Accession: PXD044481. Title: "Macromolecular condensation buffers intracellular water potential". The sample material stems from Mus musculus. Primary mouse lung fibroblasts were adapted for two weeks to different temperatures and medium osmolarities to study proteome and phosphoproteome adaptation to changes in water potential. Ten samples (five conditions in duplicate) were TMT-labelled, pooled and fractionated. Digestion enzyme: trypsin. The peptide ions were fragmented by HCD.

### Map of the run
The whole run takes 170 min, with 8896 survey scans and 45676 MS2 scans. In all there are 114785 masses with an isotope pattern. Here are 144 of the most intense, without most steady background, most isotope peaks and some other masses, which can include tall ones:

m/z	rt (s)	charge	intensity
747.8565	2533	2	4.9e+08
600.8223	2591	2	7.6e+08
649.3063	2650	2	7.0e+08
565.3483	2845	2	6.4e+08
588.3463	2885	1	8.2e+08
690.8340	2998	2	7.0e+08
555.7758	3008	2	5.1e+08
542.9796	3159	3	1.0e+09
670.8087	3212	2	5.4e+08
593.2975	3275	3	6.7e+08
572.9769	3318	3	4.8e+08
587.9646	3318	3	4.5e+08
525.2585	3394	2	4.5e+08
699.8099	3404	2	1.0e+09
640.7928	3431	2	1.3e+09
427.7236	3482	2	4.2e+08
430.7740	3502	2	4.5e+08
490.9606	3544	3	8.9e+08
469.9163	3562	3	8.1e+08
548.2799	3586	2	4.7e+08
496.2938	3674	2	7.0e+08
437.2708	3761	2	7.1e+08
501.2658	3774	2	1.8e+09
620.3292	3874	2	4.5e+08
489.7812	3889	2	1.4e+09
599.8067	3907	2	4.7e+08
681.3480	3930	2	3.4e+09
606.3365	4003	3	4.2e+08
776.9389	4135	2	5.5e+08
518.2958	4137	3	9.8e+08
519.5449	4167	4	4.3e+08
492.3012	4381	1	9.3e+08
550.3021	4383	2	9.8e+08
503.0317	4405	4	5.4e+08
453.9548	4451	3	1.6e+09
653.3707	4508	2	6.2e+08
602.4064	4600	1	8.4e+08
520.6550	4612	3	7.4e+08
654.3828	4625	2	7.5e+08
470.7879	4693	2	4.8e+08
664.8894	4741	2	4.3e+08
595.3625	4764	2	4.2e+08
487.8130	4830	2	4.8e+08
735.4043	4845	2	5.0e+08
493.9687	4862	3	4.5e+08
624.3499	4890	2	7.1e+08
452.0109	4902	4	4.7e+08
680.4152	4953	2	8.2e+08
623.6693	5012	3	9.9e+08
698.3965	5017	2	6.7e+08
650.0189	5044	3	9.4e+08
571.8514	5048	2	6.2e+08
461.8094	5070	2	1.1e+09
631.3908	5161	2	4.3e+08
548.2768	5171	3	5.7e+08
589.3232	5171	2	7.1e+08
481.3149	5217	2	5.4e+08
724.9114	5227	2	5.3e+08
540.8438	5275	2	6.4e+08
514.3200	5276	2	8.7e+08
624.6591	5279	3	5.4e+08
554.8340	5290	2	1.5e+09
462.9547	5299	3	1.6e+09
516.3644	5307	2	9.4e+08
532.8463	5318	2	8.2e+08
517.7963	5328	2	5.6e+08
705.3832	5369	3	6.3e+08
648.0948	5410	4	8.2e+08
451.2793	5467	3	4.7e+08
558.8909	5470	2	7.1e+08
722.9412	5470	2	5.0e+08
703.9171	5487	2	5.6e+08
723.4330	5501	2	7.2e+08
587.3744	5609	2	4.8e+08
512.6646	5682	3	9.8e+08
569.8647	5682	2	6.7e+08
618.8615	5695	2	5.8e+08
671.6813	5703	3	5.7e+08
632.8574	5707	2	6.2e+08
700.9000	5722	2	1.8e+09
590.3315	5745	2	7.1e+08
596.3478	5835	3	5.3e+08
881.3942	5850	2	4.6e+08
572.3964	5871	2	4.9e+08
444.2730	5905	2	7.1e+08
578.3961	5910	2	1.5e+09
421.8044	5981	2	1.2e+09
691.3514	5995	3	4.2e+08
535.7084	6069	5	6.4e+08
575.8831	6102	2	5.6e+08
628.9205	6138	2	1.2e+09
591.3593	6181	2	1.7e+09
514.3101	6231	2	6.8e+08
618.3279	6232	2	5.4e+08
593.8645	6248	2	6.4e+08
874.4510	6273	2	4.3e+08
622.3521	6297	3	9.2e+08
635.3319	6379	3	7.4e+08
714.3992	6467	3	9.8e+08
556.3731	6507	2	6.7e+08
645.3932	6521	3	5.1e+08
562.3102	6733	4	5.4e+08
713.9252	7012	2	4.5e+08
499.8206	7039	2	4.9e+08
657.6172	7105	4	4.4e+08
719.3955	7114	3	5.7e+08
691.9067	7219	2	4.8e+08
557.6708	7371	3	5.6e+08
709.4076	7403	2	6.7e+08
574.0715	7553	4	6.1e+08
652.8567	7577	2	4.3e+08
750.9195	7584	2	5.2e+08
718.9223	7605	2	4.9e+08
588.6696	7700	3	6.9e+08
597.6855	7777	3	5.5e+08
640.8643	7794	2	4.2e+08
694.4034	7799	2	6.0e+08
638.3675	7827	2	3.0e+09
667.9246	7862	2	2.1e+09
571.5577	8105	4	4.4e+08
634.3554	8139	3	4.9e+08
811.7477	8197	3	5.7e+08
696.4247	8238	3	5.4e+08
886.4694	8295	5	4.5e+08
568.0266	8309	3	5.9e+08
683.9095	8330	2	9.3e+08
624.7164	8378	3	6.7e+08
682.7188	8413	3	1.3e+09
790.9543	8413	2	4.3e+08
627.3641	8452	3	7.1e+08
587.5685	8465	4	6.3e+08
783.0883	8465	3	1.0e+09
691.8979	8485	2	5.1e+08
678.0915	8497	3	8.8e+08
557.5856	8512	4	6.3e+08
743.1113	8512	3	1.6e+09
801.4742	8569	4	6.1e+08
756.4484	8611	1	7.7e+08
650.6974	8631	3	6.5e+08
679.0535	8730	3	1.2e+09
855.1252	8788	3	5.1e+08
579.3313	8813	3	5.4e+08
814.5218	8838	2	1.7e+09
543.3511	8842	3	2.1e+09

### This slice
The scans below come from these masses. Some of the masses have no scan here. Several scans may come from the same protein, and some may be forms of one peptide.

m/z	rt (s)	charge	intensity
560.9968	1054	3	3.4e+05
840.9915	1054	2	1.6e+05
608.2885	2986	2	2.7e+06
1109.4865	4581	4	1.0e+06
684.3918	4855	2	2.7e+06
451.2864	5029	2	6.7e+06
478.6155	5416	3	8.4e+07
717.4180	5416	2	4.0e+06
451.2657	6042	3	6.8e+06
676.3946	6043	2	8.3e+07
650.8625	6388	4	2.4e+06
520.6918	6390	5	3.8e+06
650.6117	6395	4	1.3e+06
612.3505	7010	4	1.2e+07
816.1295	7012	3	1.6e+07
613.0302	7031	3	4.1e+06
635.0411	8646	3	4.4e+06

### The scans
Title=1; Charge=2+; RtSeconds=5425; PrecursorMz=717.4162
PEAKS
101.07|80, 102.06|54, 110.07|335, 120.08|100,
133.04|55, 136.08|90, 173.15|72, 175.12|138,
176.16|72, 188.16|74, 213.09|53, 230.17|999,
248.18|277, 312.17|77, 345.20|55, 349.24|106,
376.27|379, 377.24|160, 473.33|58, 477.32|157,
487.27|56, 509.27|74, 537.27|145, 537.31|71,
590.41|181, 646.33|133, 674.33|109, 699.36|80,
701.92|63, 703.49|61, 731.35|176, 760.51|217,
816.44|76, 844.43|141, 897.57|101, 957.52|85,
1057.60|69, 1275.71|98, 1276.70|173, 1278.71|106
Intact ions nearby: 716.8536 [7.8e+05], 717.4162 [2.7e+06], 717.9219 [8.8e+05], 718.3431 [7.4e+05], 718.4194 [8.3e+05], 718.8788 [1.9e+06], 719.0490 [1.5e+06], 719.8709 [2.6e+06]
Peptide candidates:
1. [TMT6plex]-FC[Carbamidomethyl]HGILTK[TMT6plex]	0.90
Source protein: Golgi apparatus protein 1 (Glg1, Q61543)
Identified fragments: 376.27 (y1), 477.32 (y2), 590.41 (y3), 703.49 (y4), 760.51 (y5), 897.57 (y6), 1057.60 (y7), 377.24 (b1), 537.27 (b2), 674.33 (b3), 731.35 (b4), 844.43 (b5), 957.52 (b6), 349.24 (a1), 509.27 (a2), 646.33 (a3), 816.44 (a5), 110.07 (imm. H), 120.08 (imm. F), 133.04 (imm. C(cam)), 230.17 (whole tag)

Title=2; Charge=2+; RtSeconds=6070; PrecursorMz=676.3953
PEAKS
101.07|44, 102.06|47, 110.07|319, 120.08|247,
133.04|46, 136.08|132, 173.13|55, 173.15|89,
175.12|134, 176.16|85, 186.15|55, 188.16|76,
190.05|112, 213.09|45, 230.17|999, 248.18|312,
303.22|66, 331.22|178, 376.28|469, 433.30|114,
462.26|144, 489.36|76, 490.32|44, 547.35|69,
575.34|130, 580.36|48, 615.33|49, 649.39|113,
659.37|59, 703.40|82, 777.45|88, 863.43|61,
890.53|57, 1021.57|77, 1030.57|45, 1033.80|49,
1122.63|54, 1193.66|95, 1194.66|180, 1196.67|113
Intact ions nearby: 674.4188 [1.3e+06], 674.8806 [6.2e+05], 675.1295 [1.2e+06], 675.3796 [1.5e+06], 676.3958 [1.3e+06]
Peptide candidates:
1. [TMT6plex]-TMLQC[Carbamidomethyl]LK[TMT6plex]	0.99
Source protein: Golgi apparatus protein 1 (Glg1, Q61543)
Identified fragments: 376.28 (y1), 489.36 (y2), 649.39 (y3), 777.45 (y4), 890.53 (y5), 1021.57 (y6), 331.22 (b1), 462.26 (b2), 575.34 (b3), 703.40 (b4), 863.43 (b5), 303.22 (a1), 547.35 (a3), 101.07 (imm. Q), 133.04 (imm. C(cam)), 230.17 (whole tag)

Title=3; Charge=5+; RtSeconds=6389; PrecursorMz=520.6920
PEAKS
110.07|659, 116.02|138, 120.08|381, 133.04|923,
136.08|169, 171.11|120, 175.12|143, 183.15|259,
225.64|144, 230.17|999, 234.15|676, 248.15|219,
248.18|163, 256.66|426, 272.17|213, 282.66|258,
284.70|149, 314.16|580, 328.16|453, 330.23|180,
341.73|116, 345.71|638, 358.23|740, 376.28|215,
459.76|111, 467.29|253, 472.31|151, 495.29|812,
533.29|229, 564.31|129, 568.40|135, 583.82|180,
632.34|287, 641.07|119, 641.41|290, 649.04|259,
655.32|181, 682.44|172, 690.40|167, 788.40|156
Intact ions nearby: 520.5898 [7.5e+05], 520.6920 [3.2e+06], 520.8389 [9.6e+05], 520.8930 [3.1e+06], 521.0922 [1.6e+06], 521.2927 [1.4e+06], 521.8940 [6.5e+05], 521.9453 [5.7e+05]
Peptide candidates:
1. [TMT6plex]-QHC[Carbamidomethyl]PLK[TMT6plex]NPTFLDYVRPR	0.99
Source protein: Sterol O-acyltransferase 1 (Soat1, Q61263)
Identified fragments: 175.12 (y1), 272.17 (y2), 690.40 (y5), 345.71 (y5++), 459.76 (y7++), 533.29 (y8++), 583.82 (y9++), 632.34 (y10++), 649.04 (y14+++), 358.23 (b1), 495.29 (b2), 248.15 (b2++), 655.32 (b3), 328.16 (b3++), 788.40 (y6-NH3), 330.23 (a1), 467.29 (a2), 472.31 (int(K[TMT6plex]N)), 568.40 (int(PLK[TMT6plex])), 682.44 (int(PLK[TMT6plex]N)), 110.07 (imm. H), 120.08 (imm. F), 133.04 (imm. C(cam)), 136.08 (imm. Y), 230.17 (whole tag)

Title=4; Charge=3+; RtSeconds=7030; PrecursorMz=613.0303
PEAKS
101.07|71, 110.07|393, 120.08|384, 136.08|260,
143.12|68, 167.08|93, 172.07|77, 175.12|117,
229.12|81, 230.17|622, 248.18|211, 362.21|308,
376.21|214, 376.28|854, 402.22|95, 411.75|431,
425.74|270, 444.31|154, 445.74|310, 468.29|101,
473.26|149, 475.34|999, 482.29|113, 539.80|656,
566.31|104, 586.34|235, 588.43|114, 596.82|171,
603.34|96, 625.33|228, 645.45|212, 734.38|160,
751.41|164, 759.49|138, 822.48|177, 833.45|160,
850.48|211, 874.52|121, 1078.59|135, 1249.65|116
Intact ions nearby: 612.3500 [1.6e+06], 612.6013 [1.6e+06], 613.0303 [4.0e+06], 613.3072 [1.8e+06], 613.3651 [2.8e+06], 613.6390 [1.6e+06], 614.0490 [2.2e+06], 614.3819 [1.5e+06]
Peptide candidates:
1. [TMT6plex]-RFSMVIDNGIVK[TMT6plex]	0.99
Source protein: Peroxiredoxin-5, mitochondrial (Prdx5, P99029)
Identified fragments: 376.28 (y1), 475.34 (y2), 588.43 (y3), 645.45 (y4), 759.49 (y5), 874.52 (y6), 751.41 (b4), 376.21 (b4++), 850.48 (b5), 425.74 (b5++), 482.29 (b6++), 1078.59 (b7), 539.80 (b7++), 596.82 (b8++), 1249.65 (b9), 625.33 (b9++), 603.34 (b3-NH3), 734.38 (b4-NH3), 833.45 (b5-NH3), 822.48 (a5), 172.07 (int(NG)), 229.12 (int(ID)), 120.08 (imm. F), 230.17 (whole tag)

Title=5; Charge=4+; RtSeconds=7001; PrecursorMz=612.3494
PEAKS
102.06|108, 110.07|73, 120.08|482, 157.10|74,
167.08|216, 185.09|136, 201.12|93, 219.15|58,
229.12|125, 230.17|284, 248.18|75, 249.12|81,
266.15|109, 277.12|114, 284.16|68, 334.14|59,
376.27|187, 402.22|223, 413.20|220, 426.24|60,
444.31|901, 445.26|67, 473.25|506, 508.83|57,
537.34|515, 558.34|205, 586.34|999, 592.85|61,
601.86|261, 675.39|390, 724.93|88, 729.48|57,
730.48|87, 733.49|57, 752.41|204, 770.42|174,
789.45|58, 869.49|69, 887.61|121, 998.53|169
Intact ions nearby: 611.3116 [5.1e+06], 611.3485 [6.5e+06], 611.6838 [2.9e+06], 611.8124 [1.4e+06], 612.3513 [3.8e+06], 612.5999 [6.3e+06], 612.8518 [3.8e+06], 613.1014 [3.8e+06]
Peptide candidates:
1. [TMT6plex]-GDAIPSVEVFEGEPGK[TMT6plex]K[TMT6plex]	0.99
Source protein: Peroxiredoxin-5, mitochondrial (Prdx5, P99029)
Identified fragments: 376.27 (y1), 887.61 (y4), 444.31 (y4++), 508.83 (y5++), 537.34 (y6++), 601.86 (y7++), 675.39 (y8++), 724.93 (y9++), 789.45 (y10++), 402.22 (b2), 473.25 (b3), 586.34 (b4), 770.42 (b6), 869.49 (b7), 998.53 (b8), 592.85 (y7-H2O++), 752.41 (b6-H2O), 445.26 (a3), 558.34 (a4), 157.10 (int(PS-CO)), 167.08 (int(PS-H2O)), 185.09 (int(PS)), 201.12 (int(VE-CO)), 229.12 (int(VE)), 249.12 (int(FE-CO)), 266.15 (int(PSV-H2O)), 277.12 (int(FE)), 284.16 (int(PSV)), 334.14 (int(FEG)), 413.20 (int(PSVE)), 102.06 (imm. E), 120.08 (imm. F), 230.17 (whole tag)

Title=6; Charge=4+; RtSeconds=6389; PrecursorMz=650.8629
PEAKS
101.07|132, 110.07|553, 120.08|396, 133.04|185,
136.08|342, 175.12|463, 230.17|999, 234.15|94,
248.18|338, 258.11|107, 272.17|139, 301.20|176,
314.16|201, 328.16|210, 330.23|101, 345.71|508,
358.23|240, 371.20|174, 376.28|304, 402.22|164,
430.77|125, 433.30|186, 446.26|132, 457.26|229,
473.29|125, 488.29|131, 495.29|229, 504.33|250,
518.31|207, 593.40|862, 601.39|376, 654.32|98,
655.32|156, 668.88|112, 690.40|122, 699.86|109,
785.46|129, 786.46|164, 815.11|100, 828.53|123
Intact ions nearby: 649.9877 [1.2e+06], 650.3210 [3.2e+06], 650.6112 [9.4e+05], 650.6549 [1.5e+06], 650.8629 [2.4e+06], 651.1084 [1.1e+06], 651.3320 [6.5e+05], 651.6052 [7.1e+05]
Peptide candidates:
1. [TMT6plex]-QHC[Carbamidomethyl]PLK[TMT6plex]NPTFLDYVRPR at M+1	0.90
Source protein: Sterol O-acyltransferase 1 (Soat1, Q61263)
Identified fragments: 175.12 (y1), 272.17 (y2), 690.40 (y5), 345.71 (y5++), 358.23 (b1), 495.29 (b2), 655.32 (b3), 328.16 (b3++), 668.88 (b7++), 446.26 (b7+++), 330.23 (a1), 101.07 (imm. Q), 110.07 (imm. H), 120.08 (imm. F), 133.04 (imm. C(cam)), 136.08 (imm. Y), 230.17 (whole tag)

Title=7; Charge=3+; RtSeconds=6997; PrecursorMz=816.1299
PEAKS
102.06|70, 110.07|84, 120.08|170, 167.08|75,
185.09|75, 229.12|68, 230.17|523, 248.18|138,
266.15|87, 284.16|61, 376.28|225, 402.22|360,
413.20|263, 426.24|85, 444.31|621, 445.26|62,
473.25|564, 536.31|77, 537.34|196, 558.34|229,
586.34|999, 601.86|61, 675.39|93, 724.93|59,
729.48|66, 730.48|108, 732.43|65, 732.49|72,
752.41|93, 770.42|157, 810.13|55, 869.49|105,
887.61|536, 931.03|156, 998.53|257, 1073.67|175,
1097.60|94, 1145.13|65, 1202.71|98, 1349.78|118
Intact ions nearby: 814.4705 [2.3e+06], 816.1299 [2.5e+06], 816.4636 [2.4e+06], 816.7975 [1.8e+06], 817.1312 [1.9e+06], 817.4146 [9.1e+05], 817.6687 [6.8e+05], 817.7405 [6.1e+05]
The same neutral mass as scan 5, in a different charge state and at about the same time. Recurring here: that scan's b8, y1, y4, y4++, y6++, y7++, y8++ and y9++.
Peptide candidates:
1. [TMT6plex]-GDAIPSVEVFEGEPGK[TMT6plex]K[TMT6plex]	0.99
Source protein: Peroxiredoxin-5, mitochondrial (Prdx5, P99029)
Identified fragments: 376.28 (y1), 887.61 (y4), 444.31 (y4++), 1073.67 (y6), 537.34 (y6++), 1202.71 (y7), 601.86 (y7++), 1349.78 (y8), 675.39 (y8++), 724.93 (y9++), 931.03 (y13++), 402.22 (b2), 473.25 (b3), 586.34 (b4), 770.42 (b6), 869.49 (b7), 998.53 (b8), 1097.60 (b9), 752.41 (b6-H2O), 445.26 (a3), 558.34 (a4), 810.13 (prec-H2O+++), 167.08 (int(PS-H2O)), 185.09 (int(PS)), 229.12 (int(VE)), 266.15 (int(PSV-H2O)), 284.16 (int(PSV)), 413.20 (int(PSVE)), 102.06 (imm. E), 120.08 (imm. F), 230.17 (whole tag)

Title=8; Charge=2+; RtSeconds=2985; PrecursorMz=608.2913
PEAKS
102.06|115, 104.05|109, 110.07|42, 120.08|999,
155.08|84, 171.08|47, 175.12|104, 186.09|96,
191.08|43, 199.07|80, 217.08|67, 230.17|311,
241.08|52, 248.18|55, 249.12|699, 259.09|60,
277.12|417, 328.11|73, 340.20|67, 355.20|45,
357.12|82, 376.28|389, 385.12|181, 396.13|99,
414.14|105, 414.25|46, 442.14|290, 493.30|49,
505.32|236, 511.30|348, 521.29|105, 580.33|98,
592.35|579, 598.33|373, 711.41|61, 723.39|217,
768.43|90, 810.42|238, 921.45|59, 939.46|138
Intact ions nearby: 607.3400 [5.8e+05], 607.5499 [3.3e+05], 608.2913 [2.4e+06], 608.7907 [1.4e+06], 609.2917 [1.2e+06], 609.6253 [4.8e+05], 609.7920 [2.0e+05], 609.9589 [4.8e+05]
Peptide candidates:
1. FEESMSEK[TMT6plex]	0.99
Source protein: Golgi apparatus protein 1 (Glg1, Q61543)
Identified fragments: 376.28 (y1), 505.32 (y2), 592.35 (y3), 723.39 (y4), 810.42 (y5), 939.46 (y6), 277.12 (b2), 921.45 (y6-H2O), 249.12 (a2), 199.07 (int(ES-H2O)), 217.08 (int(ES)), 241.08 (int(EE-H2O)), 259.09 (int(EE)), 102.06 (imm. E), 104.05 (imm. M), 120.08 (imm. F), 230.17 (whole tag)

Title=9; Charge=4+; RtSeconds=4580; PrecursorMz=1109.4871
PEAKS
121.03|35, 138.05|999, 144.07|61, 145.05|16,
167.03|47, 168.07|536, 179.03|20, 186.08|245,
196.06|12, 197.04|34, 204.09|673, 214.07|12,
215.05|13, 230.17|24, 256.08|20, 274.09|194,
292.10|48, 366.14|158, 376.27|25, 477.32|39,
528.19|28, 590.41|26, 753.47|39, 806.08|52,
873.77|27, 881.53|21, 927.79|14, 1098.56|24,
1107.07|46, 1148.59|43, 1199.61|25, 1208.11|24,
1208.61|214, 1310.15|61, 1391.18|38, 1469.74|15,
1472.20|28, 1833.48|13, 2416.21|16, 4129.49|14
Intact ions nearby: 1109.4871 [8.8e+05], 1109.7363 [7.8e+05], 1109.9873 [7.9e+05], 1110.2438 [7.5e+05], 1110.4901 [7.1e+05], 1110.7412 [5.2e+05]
Peptide candidates:
1. [TMT6plex]-GN[Glycan:HexNAc4Hex6Fuc1NeuAc1]ITEYQC[Carbamidomethyl]HQYITK[TMT6plex]	0.90
Source protein: Golgi apparatus protein 1 (Glg1, Q61543)
Identified fragments: 376.27 (y1), 477.32 (y2), 590.41 (y3), 753.47 (y4), 881.53 (y5), 1469.74 (y9), 138.05 (HexNAc fragment), 144.07 (HexNAc fragment), 168.07 (HexNAc-2H2O), 186.08 (HexNAc-H2O), 204.09 (HexNAc), 274.09 (NeuAc-H2O), 292.10 (NeuAc), 366.14 (HexHexNAc), 528.19 (Hex2HexNAc), 806.08 (Y1+++), 873.77 (Y2+++), 927.79 (Y3+++), 1107.07 (Y0++), 1208.61 (Y1++), 1310.15 (Y2++), 1391.18 (Y3++), 1472.20 (Y4++), 2416.21 (Y1), 230.17 (whole tag)

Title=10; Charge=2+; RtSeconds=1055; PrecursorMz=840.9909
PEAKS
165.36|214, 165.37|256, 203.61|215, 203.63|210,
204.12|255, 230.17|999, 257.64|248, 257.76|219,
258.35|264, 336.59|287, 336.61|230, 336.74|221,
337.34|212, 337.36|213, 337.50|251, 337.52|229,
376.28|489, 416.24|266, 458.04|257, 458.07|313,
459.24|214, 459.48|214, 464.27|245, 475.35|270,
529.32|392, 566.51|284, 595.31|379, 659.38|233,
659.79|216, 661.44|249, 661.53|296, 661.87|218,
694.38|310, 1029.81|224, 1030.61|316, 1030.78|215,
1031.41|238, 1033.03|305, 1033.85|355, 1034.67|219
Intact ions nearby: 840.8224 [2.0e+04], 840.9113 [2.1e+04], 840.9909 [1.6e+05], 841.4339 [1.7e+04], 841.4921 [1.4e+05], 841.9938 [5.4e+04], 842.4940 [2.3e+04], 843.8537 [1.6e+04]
Compared with scan 4, the neutral mass is about 156.10 Da lighter. Shared peaks include that scan's y1 and y2. Shifted by that mass: scan 4's b4 to 595.31 (b3 here), b5 to 694.38 (b4 here).
Peptide candidates:
1. [TMT6plex]-FSMVIDNGIVK[TMT6plex]	0.99
Source protein: Peroxiredoxin-5, mitochondrial (Prdx5, P99029)
Identified fragments: 376.28 (y1), 475.35 (y2), 464.27 (b2), 595.31 (b3), 694.38 (b4), 230.17 (whole tag)

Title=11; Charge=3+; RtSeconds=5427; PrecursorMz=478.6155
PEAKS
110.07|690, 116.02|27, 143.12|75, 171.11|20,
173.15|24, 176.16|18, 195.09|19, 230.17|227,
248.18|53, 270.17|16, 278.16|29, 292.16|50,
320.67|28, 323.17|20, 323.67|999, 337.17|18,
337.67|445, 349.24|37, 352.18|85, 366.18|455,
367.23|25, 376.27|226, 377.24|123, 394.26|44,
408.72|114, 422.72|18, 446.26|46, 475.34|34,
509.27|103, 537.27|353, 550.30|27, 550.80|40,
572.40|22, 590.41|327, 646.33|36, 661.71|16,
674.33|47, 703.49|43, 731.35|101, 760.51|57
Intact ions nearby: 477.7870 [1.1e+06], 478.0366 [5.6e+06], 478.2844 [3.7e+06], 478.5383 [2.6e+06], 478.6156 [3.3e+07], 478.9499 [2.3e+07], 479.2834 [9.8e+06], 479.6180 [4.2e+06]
Same neutral mass as scan 1, at another charge and at about the same time. The peaks in common include that scan's b1, b2, b3, b4, y1, y3, y4 and y5.
Peptide candidates:
1. [TMT6plex]-FC[Carbamidomethyl]HGILTK[TMT6plex]	0.99
Source protein: Golgi apparatus protein 1 (Glg1, Q61543)
Identified fragments: 376.27 (y1), 590.41 (y3), 703.49 (y4), 760.51 (y5), 377.24 (b1), 537.27 (b2), 674.33 (b3), 337.67 (b3++), 731.35 (b4), 366.18 (b4++), 422.72 (b5++), 572.40 (y3-H2O), 349.24 (a1), 509.27 (a2), 646.33 (a3), 143.12 (int(GI-CO)), 171.11 (int(GI)), 195.09 (int(HG)), 110.07 (imm. H), 230.17 (whole tag)

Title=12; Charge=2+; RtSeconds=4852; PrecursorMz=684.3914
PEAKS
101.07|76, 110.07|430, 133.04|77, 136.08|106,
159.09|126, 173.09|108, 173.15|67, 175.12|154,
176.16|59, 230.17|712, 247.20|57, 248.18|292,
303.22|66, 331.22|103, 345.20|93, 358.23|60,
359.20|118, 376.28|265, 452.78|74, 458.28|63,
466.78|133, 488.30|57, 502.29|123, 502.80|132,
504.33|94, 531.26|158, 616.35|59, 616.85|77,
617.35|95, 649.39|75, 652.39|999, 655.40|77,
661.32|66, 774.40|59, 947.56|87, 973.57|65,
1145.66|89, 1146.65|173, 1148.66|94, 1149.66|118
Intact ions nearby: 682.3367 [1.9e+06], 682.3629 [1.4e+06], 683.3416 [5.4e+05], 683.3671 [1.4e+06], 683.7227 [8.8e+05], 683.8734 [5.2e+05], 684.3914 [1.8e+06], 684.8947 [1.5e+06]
Compared with scan 2, the neutral mass is about 15.99 Da heavier. Shared peaks include scan 2's b1, y1 and y3.
Peptide candidates:
1. [TMT6plex]-TM[Oxidation]LQC[Carbamidomethyl]LK[TMT6plex]	0.90
Source protein: Golgi apparatus protein 1 (Glg1, Q61543)
Identified fragments: 376.28 (y1), 649.39 (y3), 331.22 (b1), 973.57 (y6-CH4SO), 655.40 (b4-CH4SO), 303.22 (a1), 652.39 (prec-CH4SO++), 101.07 (imm. Q), 133.04 (imm. C(cam)), 230.17 (whole tag)

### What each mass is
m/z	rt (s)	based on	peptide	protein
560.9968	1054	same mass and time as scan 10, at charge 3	[TMT6plex]-FSMVIDNGIVK[TMT6plex]	Prdx5
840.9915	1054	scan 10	[TMT6plex]-FSMVIDNGIVK[TMT6plex]	Prdx5
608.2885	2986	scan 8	FEESMSEK[TMT6plex]	Glg1
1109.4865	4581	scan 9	[TMT6plex]-GN[Glycan:HexNAc4Hex6Fuc1NeuAc1]ITEYQC[Carbamidomethyl]HQYITK[TMT6plex]	Glg1
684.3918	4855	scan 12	[TMT6plex]-TM[Oxidation]LQC[Carbamidomethyl]LK[TMT6plex]	Glg1
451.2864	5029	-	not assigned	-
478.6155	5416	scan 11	[TMT6plex]-FC[Carbamidomethyl]HGILTK[TMT6plex]	Glg1
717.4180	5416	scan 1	[TMT6plex]-FC[Carbamidomethyl]HGILTK[TMT6plex]	Glg1
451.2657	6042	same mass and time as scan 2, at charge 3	[TMT6plex]-TMLQC[Carbamidomethyl]LK[TMT6plex]	Glg1
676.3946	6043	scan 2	[TMT6plex]-TMLQC[Carbamidomethyl]LK[TMT6plex]	Glg1
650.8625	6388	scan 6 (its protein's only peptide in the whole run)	[TMT6plex]-QHC[Carbamidomethyl]PLK[TMT6plex]NPTFLDYVRPR at M+1	Soat1 (rests on one peptide)
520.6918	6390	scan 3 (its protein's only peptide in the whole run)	[TMT6plex]-QHC[Carbamidomethyl]PLK[TMT6plex]NPTFLDYVRPR	Soat1 (rests on one peptide)
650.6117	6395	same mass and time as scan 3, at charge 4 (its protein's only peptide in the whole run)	[TMT6plex]-QHC[Carbamidomethyl]PLK[TMT6plex]NPTFLDYVRPR	Soat1 (rests on one peptide)
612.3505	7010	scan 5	[TMT6plex]-GDAIPSVEVFEGEPGK[TMT6plex]K[TMT6plex]	Prdx5
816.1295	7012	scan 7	[TMT6plex]-GDAIPSVEVFEGEPGK[TMT6plex]K[TMT6plex]	Prdx5
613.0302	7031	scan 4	[TMT6plex]-RFSMVIDNGIVK[TMT6plex]	Prdx5
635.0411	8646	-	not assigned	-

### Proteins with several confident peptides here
- Scans 1, 2, 8, 9, 11 and 12: 4 peptides of Golgi apparatus protein 1 (Glg1, Q61543). These scans cover residues 205-218, 339-346, 895-901 and 945-952 of its 1175 residues.
- Scans 4, 5, 7 and 10: 3 peptides of Peroxiredoxin-5, mitochondrial (Prdx5, P99029). These scans cover residues 55-71 and 176-187 of its 210 residues.